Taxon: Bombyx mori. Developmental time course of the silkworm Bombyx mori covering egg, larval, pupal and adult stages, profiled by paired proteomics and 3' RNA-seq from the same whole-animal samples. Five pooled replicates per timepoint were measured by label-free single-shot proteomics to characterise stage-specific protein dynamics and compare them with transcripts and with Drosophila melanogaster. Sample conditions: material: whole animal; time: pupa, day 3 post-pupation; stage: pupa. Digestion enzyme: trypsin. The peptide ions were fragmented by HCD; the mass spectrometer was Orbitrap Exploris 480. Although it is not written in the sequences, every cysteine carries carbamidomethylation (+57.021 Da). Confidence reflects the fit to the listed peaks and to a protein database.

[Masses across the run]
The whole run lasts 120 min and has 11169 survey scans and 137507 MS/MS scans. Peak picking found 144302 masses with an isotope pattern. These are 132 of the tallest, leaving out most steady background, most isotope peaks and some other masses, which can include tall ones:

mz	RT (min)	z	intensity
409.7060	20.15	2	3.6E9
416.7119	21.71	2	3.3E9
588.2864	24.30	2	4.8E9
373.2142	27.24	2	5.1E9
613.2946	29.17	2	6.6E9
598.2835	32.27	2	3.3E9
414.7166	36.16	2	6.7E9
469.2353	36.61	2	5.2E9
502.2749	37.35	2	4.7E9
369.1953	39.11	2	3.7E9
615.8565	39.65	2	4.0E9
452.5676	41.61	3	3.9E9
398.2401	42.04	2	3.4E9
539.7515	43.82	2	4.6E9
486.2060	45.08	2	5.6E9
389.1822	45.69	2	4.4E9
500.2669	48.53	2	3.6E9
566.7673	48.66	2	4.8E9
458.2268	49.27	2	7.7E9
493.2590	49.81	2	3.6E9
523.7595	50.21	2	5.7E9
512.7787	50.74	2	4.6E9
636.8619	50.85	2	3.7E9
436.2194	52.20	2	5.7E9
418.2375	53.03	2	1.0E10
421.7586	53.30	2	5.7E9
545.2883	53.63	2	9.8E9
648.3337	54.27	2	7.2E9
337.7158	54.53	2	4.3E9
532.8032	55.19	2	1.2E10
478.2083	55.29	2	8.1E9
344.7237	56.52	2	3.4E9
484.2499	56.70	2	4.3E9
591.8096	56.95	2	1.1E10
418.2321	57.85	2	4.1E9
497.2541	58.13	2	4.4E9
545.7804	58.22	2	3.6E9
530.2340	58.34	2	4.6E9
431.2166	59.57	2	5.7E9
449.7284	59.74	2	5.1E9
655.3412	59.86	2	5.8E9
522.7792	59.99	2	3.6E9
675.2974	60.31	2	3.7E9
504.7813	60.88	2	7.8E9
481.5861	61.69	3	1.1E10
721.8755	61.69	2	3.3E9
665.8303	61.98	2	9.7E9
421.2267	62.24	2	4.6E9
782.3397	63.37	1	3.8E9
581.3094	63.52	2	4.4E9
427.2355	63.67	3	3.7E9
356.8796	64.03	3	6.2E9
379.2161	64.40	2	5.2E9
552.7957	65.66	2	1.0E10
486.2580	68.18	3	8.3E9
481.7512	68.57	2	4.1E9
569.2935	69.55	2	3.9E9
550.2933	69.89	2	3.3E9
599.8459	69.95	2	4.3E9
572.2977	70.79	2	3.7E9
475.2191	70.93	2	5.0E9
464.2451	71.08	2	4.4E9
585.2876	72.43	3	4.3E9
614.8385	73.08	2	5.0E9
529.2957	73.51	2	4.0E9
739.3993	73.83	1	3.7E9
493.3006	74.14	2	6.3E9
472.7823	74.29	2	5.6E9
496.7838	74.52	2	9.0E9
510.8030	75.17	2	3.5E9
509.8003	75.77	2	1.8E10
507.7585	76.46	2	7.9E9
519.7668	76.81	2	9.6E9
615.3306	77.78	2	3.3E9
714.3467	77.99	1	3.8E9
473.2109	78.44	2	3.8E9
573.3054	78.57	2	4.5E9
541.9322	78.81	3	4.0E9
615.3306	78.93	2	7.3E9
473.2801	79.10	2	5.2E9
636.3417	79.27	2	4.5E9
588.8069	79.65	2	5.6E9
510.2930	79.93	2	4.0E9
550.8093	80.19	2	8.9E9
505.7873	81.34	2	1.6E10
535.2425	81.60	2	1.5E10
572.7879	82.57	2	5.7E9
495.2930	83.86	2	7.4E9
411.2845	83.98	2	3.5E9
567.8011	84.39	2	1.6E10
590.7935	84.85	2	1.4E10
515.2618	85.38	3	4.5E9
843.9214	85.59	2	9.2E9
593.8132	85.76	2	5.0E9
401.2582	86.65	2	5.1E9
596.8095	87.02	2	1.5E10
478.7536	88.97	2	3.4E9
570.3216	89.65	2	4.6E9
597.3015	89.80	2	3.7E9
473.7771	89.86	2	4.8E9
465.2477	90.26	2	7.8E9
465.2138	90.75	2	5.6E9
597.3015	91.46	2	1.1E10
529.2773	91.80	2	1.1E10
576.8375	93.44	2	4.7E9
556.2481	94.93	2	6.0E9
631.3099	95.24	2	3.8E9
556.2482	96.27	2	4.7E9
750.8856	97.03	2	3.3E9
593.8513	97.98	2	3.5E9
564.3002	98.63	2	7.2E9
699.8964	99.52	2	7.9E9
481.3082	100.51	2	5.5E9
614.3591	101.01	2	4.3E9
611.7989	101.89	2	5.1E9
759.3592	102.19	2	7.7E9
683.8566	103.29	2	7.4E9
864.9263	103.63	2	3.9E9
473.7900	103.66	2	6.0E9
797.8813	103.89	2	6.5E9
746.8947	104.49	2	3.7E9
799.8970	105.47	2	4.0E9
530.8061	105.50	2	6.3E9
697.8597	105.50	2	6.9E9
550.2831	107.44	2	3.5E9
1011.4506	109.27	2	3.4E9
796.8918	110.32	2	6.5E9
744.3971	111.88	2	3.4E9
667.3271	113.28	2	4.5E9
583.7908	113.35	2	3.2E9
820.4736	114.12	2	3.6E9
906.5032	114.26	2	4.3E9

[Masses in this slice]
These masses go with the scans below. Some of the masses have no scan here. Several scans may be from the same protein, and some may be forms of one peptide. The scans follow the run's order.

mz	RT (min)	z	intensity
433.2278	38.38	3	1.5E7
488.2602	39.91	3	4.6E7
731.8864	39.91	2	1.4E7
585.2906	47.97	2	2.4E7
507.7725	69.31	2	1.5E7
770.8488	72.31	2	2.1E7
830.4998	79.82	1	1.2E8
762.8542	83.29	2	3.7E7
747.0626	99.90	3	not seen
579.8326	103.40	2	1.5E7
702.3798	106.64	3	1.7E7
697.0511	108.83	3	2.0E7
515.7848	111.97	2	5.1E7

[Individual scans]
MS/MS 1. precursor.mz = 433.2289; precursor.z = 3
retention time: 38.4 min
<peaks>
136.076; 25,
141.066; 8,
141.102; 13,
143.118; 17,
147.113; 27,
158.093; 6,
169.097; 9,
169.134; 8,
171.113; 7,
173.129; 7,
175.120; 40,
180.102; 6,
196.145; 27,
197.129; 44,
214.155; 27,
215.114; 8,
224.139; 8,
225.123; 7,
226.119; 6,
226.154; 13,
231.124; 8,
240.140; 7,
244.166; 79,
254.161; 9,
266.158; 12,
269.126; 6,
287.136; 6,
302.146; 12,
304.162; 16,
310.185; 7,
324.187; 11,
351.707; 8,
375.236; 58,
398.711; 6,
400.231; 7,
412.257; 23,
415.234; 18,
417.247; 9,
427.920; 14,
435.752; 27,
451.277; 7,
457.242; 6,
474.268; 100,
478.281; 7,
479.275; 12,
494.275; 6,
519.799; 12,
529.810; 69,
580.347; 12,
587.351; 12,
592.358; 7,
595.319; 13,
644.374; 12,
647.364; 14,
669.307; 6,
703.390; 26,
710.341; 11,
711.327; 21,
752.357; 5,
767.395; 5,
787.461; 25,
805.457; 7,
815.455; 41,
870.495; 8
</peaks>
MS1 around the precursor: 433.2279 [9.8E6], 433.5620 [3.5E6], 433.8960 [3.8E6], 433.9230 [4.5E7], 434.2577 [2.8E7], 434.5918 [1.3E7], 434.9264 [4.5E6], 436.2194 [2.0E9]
Ions assigned:
  175.120 y1 +R
  304.162 y2 +E
  417.247 y3 +L
  474.268 y4 +G
  587.351 y5 +L
  644.374 y6 +G
  494.275 b4
  711.327 b6 +CG
  158.093 y1-17
  287.136 y2-17
  457.242 y4-17
Putative IDs: {"KHIDCGLGLER": "very high, 99%"}
Source protein: Alanine--tRNA ligase, cytoplasmic (P21894)
Probable second peptide in the scan: QLPRPQPAPAPK [z=3] - y1 147.113, y2 244.166, y4 412.257, y6 580.347, b5 592.358, y8 805.457

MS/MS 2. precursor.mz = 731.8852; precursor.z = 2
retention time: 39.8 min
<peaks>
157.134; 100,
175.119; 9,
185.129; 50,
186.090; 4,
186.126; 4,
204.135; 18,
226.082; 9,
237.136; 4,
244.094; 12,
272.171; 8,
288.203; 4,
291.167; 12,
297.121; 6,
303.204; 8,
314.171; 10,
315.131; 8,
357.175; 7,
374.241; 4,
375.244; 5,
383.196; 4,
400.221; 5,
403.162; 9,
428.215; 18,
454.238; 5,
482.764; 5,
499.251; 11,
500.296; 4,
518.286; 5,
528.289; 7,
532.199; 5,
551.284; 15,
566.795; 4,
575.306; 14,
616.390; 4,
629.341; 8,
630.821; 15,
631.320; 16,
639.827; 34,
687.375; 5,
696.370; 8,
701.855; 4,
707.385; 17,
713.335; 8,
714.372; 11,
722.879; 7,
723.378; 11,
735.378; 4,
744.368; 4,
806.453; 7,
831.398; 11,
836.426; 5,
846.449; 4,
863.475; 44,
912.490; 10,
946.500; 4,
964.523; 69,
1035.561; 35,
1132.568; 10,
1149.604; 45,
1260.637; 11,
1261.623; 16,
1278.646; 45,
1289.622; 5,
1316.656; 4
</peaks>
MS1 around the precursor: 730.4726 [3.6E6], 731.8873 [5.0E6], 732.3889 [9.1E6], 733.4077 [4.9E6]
Ions assigned:
  204.135 y2 +GK
  291.167 y3 +S
  551.284 y5 +PY
  707.385 y6 +R
  806.453 y7 +V
  863.475 y8 +G
  964.523 y9 +T
  482.764 y9^2+
  1035.561 y10 +A
  518.286 y10^2+
  1149.604 y11 +N
  575.306 y11^2+
  1278.646 y12 +E
  639.827 y12^2+
  696.370 y13^2+ +I
  185.129 b2 +AI
  314.171 b3 +E
  428.215 b4 +N
  499.251 b5 +A
  912.490 b9
  1316.656 b13
  186.126 y2-18
  846.449 y8-17
  1132.568 y11-17
  566.795 y11-17^2+
  1260.637 y12-18
  1261.623 y12-17
  630.821 y12-18^2+
  631.320 y12-17^2+
  157.134 a2
  400.221 a4
  722.879 prec-18^2+
  723.378 prec-17^2+
  226.082 EN-18 internal
  244.094 EN internal
  297.121 ENA-18 internal
  315.131 ENA internal
  357.175 IEN internal
Putative IDs: {"AIENATGVRPYSGK": "very high, 99%"}
Source protein: Alanine--tRNA ligase, cytoplasmic (P21894)

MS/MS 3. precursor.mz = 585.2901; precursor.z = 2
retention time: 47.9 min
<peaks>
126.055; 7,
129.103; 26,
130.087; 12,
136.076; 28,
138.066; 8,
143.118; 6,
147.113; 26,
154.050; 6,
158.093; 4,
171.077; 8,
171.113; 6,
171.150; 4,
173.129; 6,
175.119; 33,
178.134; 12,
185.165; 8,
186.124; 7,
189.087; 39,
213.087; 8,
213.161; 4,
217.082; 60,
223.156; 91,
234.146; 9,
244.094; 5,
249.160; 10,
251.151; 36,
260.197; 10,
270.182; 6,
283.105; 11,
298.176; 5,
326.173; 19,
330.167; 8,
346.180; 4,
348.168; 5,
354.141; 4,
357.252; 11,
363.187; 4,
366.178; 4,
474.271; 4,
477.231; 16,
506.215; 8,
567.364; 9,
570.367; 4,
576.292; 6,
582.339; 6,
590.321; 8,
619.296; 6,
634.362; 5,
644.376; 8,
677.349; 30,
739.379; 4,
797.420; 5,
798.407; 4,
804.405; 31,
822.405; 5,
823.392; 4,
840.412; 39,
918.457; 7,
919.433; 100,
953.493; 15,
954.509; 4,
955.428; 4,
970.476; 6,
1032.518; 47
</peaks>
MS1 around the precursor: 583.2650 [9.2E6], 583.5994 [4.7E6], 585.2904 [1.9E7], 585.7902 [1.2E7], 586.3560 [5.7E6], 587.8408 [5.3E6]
Against scan 1, the neutral mass is about 128.10 Da lighter. Recurring here: that scan's y1, y4 and y6. Moved by the same mass: scan 1's b4 to 366.178 (b3 here).
Ions assigned:
  175.119 y1 +R
  474.271 y4 +GLE
  644.376 y6 +GL
  804.405 y7 +C
  919.433 y8 +D
  1032.518 y9 +I
  251.151 b2 +HI
  366.178 b3 +D
  158.093 y1-17
  348.168 b3-18
  223.156 a2
  576.292 prec-18^2+
Putative IDs: {"HIDCGLGLER": "very high, 98%"}
Source protein: Alanine--tRNA ligase, cytoplasmic (P21894)
Probable second peptide in the scan: SEIYSINESK [z=2] - y1 147.113, b2 217.082, y2 234.146, b3 330.167, y3 363.187, y4 477.231, y6 677.349, y7 840.412, y8 953.493

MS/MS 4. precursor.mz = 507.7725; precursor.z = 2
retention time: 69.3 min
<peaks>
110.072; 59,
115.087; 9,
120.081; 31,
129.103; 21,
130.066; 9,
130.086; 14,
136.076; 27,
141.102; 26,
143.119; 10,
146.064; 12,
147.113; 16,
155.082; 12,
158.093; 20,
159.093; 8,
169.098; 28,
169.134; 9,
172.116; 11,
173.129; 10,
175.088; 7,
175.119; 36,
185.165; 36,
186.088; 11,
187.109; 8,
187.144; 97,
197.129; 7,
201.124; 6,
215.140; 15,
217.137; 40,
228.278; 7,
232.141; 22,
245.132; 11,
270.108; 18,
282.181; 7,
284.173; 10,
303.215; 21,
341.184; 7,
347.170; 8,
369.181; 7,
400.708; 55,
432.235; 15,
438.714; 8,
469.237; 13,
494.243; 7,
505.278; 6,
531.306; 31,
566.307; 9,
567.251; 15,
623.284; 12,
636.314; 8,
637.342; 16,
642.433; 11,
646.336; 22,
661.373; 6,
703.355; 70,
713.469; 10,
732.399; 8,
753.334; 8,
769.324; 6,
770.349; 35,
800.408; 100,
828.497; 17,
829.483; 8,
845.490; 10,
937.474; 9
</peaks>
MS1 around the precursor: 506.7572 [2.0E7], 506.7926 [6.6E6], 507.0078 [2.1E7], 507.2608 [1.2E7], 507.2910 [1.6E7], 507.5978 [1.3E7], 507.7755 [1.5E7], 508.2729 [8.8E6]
Ions assigned:
  175.119 y1 +R
  432.235 y3 +AW
  531.306 y4 +V
  646.336 y5 +D
  703.355 y6 +G
  800.408 y7 +P
  400.708 y7^2+
  215.140 b2 +TL
  158.093 y1-17
  197.129 b2-18
  187.144 a2
  270.108 PGD internal
  369.181 PGDV internal
  159.093 imm W
Putative IDs: {"TLPGDVAWR": "very high, 99%"}
Source protein: Alanine--tRNA ligase, cytoplasmic (P21894)

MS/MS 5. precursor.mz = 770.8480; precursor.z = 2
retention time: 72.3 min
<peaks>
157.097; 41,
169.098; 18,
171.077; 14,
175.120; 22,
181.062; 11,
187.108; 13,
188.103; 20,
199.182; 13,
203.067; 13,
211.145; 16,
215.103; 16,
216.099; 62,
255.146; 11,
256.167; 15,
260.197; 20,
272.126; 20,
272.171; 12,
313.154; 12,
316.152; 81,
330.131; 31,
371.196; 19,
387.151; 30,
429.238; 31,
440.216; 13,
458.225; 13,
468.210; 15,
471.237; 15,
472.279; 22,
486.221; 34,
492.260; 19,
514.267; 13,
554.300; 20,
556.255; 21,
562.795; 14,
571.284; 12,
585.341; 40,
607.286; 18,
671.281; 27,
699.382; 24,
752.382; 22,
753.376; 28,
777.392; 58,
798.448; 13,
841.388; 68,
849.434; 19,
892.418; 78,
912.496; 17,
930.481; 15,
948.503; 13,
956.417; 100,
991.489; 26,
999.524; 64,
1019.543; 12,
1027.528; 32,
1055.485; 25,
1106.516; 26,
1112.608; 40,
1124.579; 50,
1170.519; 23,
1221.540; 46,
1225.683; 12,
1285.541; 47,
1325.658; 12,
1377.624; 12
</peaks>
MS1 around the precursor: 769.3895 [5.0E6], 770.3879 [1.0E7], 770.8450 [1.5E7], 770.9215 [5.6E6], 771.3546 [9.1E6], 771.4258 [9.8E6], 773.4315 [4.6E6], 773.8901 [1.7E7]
Ions assigned:
  175.120 y1 +R
  556.255 y4 +M(+15.99)AY
  671.281 y5 +D
  841.388 y7 +GI
  956.417 y8 +D
  1055.485 y9 +V
  1170.519 y10 +D
  1285.541 y11 +D
  157.097 b2 +VG
  256.167 b3 +V
  371.196 b4 +D
  486.221 b5 +D
  492.260 y4-64
  607.286 y5-64
  777.392 y7-64
  892.418 y8-64
  991.489 y9-64
  1106.516 y10-64
  1221.540 y11-64
  1377.624 y13-64
  468.210 b5-18
  458.225 a5
  272.126 GVD internal
  330.131 VDD internal
  387.151 GVDD internal
Putative IDs: {"VGVDDVDGIDM(+15.99)AYR": "high, 90%"}
Source protein: Alanine--tRNA ligase, cytoplasmic (P21894)
Probable second peptide in the scan: SDIIISNVNPNAGVK [z=2] - b2 203.067, b3 316.152, b4 429.238, y6 585.341, y7 699.382, y8 798.448, y9 912.496, y10 999.524, y11 1112.608

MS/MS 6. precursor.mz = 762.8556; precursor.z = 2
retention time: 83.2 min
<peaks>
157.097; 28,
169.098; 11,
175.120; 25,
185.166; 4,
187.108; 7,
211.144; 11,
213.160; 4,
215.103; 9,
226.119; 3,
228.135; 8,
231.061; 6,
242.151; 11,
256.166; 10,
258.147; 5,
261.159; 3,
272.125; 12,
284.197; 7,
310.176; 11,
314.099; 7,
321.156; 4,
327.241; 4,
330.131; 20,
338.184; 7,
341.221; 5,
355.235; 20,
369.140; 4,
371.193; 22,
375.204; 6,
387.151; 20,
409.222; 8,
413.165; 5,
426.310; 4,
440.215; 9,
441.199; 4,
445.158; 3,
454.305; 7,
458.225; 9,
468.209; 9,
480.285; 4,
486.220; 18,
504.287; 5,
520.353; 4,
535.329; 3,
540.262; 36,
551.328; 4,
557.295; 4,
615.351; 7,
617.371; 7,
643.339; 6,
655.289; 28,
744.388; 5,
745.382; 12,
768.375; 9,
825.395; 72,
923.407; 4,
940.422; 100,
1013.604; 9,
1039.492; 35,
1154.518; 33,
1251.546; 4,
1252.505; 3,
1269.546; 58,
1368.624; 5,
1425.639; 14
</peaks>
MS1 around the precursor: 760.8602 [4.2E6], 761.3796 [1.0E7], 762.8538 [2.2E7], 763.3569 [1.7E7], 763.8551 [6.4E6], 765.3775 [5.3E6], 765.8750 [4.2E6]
Compared with scan 5, the neutral mass is about 15.98 Da lighter. Shared peaks include that scan's b2, b3, b4, b5 and y1. Shifted by that mass: that scan's y4 to 540.262, y5 to 655.289, y7 to 825.395, y8 to 940.422, y9 to 1039.492.
Ions assigned:
  175.120 y1 +R
  338.184 y2 +Y
  409.222 y3 +A
  540.262 y4 +M
  655.289 y5 +D
  768.375 y6 +I
  825.395 y7 +G
  940.422 y8 +D
  1039.492 y9 +V
  1154.518 y10 +D
  1269.546 y11 +D
  1368.624 y12 +V
  1425.639 y13 +G
  157.097 b2 +VG
  256.166 b3 +V
  371.193 b4 +D
  486.220 b5 +D
  321.156 y2-17
  1251.546 y11-18
  468.209 b5-18
  458.225 a5
  187.108 VD-28 internal
  215.103 VD internal
  231.061 DD internal
  272.125 GVD internal
  330.131 VDD internal
  387.151 GVDD internal
  445.158 DDVD internal
Putative IDs: {"VGVDDVDGIDMAYR": "very high, 99%"}
Source protein: Alanine--tRNA ligase, cytoplasmic (P21894)

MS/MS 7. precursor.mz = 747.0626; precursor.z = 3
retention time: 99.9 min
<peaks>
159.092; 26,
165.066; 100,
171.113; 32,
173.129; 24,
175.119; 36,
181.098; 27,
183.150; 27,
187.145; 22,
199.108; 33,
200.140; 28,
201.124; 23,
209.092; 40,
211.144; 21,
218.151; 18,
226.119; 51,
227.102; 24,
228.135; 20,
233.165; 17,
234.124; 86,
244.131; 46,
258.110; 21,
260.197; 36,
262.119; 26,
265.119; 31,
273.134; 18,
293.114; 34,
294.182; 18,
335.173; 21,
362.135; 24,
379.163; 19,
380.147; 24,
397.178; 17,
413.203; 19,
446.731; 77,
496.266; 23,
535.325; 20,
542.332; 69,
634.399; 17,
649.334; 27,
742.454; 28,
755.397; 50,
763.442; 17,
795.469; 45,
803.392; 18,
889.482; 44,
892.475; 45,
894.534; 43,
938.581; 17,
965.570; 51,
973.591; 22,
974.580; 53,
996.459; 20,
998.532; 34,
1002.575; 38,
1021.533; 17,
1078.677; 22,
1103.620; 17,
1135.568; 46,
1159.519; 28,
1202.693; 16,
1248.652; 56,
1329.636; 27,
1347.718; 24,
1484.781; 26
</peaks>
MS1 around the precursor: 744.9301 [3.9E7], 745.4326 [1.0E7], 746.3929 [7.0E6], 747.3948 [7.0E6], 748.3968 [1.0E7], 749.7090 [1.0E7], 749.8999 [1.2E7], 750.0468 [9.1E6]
Ions assigned:
  260.197 y2 +LK
  535.325 y4 +QF
  634.399 y5 +V
  763.442 y6 +E
  892.475 y7 +E
  1021.533 y8 +E
  1135.568 y9 +N
  1248.652 y10 +I
  1347.718 y11 +V
  1484.781 y12 +H
  998.532 y17^2+
  244.131 b2 +KD
  755.397 b7
  446.731 b8^2+ +H
  496.266 b9^2+ +V
  803.392 b14^2+
  226.119 b2-18
  227.102 b2-17
  413.203 PDSI internal
  649.334 PDSIVH internal
Putative IDs: {"KDPDSIVHVINEEEVQFLK": "very high, 99%"}
Source protein: Alanine--tRNA ligase, cytoplasmic (P21894)

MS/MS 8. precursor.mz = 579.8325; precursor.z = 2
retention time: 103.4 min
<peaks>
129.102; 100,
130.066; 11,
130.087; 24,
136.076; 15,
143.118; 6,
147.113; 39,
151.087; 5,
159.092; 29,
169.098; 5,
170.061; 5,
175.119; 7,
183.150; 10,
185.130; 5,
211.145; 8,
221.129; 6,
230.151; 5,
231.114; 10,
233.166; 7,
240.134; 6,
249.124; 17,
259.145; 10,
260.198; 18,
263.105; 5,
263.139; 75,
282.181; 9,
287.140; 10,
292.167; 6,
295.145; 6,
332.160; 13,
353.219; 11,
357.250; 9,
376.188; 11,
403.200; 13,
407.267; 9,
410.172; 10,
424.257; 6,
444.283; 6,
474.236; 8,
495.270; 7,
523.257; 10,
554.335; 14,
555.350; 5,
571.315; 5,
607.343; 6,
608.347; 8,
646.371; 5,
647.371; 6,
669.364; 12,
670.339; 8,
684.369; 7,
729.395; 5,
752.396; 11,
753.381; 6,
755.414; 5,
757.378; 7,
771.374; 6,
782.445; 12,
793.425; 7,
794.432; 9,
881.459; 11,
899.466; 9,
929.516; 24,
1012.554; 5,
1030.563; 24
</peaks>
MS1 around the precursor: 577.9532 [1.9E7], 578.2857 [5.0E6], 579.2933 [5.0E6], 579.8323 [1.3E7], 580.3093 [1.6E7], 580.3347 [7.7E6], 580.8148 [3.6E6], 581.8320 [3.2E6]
Ions assigned:
  147.113 y1 +K
  260.198 y2 +I
  407.267 y3 +F
  554.335 y4 +F
  669.364 y5 +D
  782.445 y6 +I
  929.516 y7 +F
  1030.563 y8 +T
  230.151 b2 +KT
  752.396 b6
  899.466 b7 +F
  1012.554 b8 +I
  129.102 y1-18
  130.087 y1-17
  881.459 b7-18
  571.315 prec-17^2+
  376.188 FID internal
  410.172 DFF internal
  523.257 FIDF internal
Putative IDs: {"KTFIDFFIK": "very high, 99%"}
Source protein: Alanine--tRNA ligase, cytoplasmic (P21894)

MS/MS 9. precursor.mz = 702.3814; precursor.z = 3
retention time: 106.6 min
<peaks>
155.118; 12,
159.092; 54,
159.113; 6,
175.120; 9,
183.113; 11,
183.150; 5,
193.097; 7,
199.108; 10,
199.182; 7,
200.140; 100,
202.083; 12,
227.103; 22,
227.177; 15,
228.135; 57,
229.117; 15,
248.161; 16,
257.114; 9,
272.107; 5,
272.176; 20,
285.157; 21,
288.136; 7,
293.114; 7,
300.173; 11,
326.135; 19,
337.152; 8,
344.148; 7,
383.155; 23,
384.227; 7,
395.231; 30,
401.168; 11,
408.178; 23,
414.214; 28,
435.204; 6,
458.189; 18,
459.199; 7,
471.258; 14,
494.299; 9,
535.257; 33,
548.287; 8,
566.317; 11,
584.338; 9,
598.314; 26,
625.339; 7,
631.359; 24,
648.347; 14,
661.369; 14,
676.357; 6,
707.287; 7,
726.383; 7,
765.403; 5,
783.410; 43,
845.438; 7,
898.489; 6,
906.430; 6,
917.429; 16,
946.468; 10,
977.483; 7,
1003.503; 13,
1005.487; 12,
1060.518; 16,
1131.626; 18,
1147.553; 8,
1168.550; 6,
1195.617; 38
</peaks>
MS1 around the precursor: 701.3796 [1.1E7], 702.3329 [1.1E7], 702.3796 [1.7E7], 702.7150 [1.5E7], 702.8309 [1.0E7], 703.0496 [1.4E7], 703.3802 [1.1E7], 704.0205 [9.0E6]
Ions assigned:
  535.257 y5
  648.347 y6 +L
  898.489 y8 +HI
  1195.617 y11 +PEA
  598.314 y11^2+
  676.357 y13^2+ +GV
  228.135 b2 +NI
  414.214 b3 +W
  471.258 y5-64
  584.338 y6-64
  1131.626 y11-64
  566.317 y11-64^2+
  200.140 a2
  285.157 NLG internal
  384.227 NLGV internal
  548.287 PEAHI internal
  661.369 PEAHIL internal
  159.092 imm W
Putative IDs: {"NIWLNLGVPEAHILPGSM(+15.99)K": "high, 90%"}
Source protein: Alanine--tRNA ligase, cytoplasmic (P21894)

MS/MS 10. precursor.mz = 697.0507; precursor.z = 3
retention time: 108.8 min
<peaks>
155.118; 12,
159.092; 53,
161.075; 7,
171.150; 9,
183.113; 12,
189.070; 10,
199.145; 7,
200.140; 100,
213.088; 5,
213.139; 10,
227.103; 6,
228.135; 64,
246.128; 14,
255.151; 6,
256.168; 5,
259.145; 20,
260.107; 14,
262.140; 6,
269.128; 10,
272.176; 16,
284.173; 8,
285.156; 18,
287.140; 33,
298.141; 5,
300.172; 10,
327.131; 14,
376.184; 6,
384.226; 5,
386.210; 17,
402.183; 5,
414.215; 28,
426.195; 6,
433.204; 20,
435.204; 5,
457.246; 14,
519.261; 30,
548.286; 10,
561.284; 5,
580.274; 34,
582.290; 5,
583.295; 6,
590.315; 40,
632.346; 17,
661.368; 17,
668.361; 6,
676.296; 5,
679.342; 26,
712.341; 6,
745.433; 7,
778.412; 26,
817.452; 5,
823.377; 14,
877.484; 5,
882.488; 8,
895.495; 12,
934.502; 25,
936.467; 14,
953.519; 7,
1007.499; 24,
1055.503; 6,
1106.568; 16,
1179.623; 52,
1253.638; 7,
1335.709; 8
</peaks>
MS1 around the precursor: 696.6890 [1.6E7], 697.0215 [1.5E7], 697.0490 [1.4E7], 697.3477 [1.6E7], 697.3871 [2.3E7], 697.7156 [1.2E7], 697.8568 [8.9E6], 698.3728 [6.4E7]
Relative to scan 9, the neutral mass is about 15.99 Da lighter. Recurring here: that scan's b2 and b3. Shifted by that mass, divided by the ion's charge: that scan's y5 to 519.261, y6 to 632.346, y8 to 882.488, y11 to 1179.623, y11^2+ to 590.315.
Ions assigned:
  519.261 y5
  632.346 y6 +L
  745.433 y7 +I
  882.488 y8 +H
  953.519 y9 +A
  1179.623 y11 +PE
  590.315 y11^2+
  1335.709 y13 +GV
  668.361 y13^2+
  228.135 b2 +NI
  414.215 b3 +W
  200.140 a2
  227.103 PE internal
  272.176 IW-28 internal
  285.156 NLG internal
  298.141 PEA internal
  300.172 IW internal
  384.226 NLGV internal
  548.286 PEAHI internal
  661.368 PEAHIL internal
  159.092 imm W
Putative IDs: {"NIWLNLGVPEAHILPGSMK": "very high, 99%"}
Source protein: Alanine--tRNA ligase, cytoplasmic (P21894)
Probable second peptide in the scan: GMALNLEPDNVGVVVFGNDK [z=3] - b2 189.070, b3 260.107, y2 262.140, y3 376.184, y4 433.204, y5 580.274, y6 679.342, y7 778.412, y8 877.484, y9 934.502

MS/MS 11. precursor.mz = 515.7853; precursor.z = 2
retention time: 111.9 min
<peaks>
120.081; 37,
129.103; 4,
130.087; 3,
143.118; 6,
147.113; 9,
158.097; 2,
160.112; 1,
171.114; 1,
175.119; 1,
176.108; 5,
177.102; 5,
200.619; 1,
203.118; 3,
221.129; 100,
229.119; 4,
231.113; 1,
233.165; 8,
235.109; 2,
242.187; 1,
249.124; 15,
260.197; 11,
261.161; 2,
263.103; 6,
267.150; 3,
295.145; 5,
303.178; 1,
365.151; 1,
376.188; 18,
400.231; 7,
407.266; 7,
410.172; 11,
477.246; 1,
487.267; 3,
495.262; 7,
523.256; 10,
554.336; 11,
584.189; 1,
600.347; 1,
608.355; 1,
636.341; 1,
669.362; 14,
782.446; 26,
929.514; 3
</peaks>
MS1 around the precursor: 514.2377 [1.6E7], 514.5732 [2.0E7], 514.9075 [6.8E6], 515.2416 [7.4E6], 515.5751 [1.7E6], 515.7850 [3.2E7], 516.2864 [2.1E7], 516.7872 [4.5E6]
Compared with scan 8, this peptide measures about 128.09 Da lighter. Recurring here: scan 8's y1, y2, y3, y4, y5, y6 and y7.
Ions assigned:
  147.113 y1 +K
  260.197 y2 +I
  407.266 y3 +F
  554.336 y4 +F
  669.362 y5 +D
  782.446 y6 +I
  929.514 y7 +F
  249.124 b2 +TF
  129.103 y1-18
  130.087 y1-17
  242.187 y2-18
  231.113 b2-18
  221.129 a2
  229.119 ID internal
  233.165 FI-28 internal
  235.109 DF-28 internal
  261.161 FI internal
  263.103 DF internal
  267.150 FF-28 internal
  295.145 FF internal
  376.188 FID internal
  410.172 DFF internal
  523.256 FIDF internal
  120.081 imm F
Putative IDs: {"TFIDFFIK": "very high, 99%"}
Source protein: Alanine--tRNA ligase, cytoplasmic (P21894)

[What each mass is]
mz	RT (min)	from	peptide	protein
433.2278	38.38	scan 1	KHIDCGLGLER	Alanine--tRNA ligase, cytoplasmic (P21894)
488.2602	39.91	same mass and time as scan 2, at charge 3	AIENATGVRPYSGK	Alanine--tRNA ligase, cytoplasmic (P21894)
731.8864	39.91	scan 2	AIENATGVRPYSGK	Alanine--tRNA ligase, cytoplasmic (P21894)
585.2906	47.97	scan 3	HIDCGLGLER	Alanine--tRNA ligase, cytoplasmic (P21894)
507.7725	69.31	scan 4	TLPGDVAWR	Alanine--tRNA ligase, cytoplasmic (P21894)
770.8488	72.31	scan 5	VGVDDVDGIDM(+15.99)AYR	Alanine--tRNA ligase, cytoplasmic (P21894)
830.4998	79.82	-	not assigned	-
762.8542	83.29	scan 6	VGVDDVDGIDMAYR	Alanine--tRNA ligase, cytoplasmic (P21894)
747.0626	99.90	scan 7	KDPDSIVHVINEEEVQFLK	Alanine--tRNA ligase, cytoplasmic (P21894)
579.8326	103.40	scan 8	KTFIDFFIK	Alanine--tRNA ligase, cytoplasmic (P21894)
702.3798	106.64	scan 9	NIWLNLGVPEAHILPGSM(+15.99)K	Alanine--tRNA ligase, cytoplasmic (P21894)
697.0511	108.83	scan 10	NIWLNLGVPEAHILPGSMK	Alanine--tRNA ligase, cytoplasmic (P21894)
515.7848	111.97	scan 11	TFIDFFIK	Alanine--tRNA ligase, cytoplasmic (P21894)

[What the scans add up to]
- Scans 1, 2, 3, 4, 5, 6, 7, 8, 9, 10 and 11: 9 peptides of Alanine--tRNA ligase, cytoplasmic (P21894). These scans cover residues 12-20, 154-172, 236-246, 269-296, 366-384 and 405-413 of its 967 residues.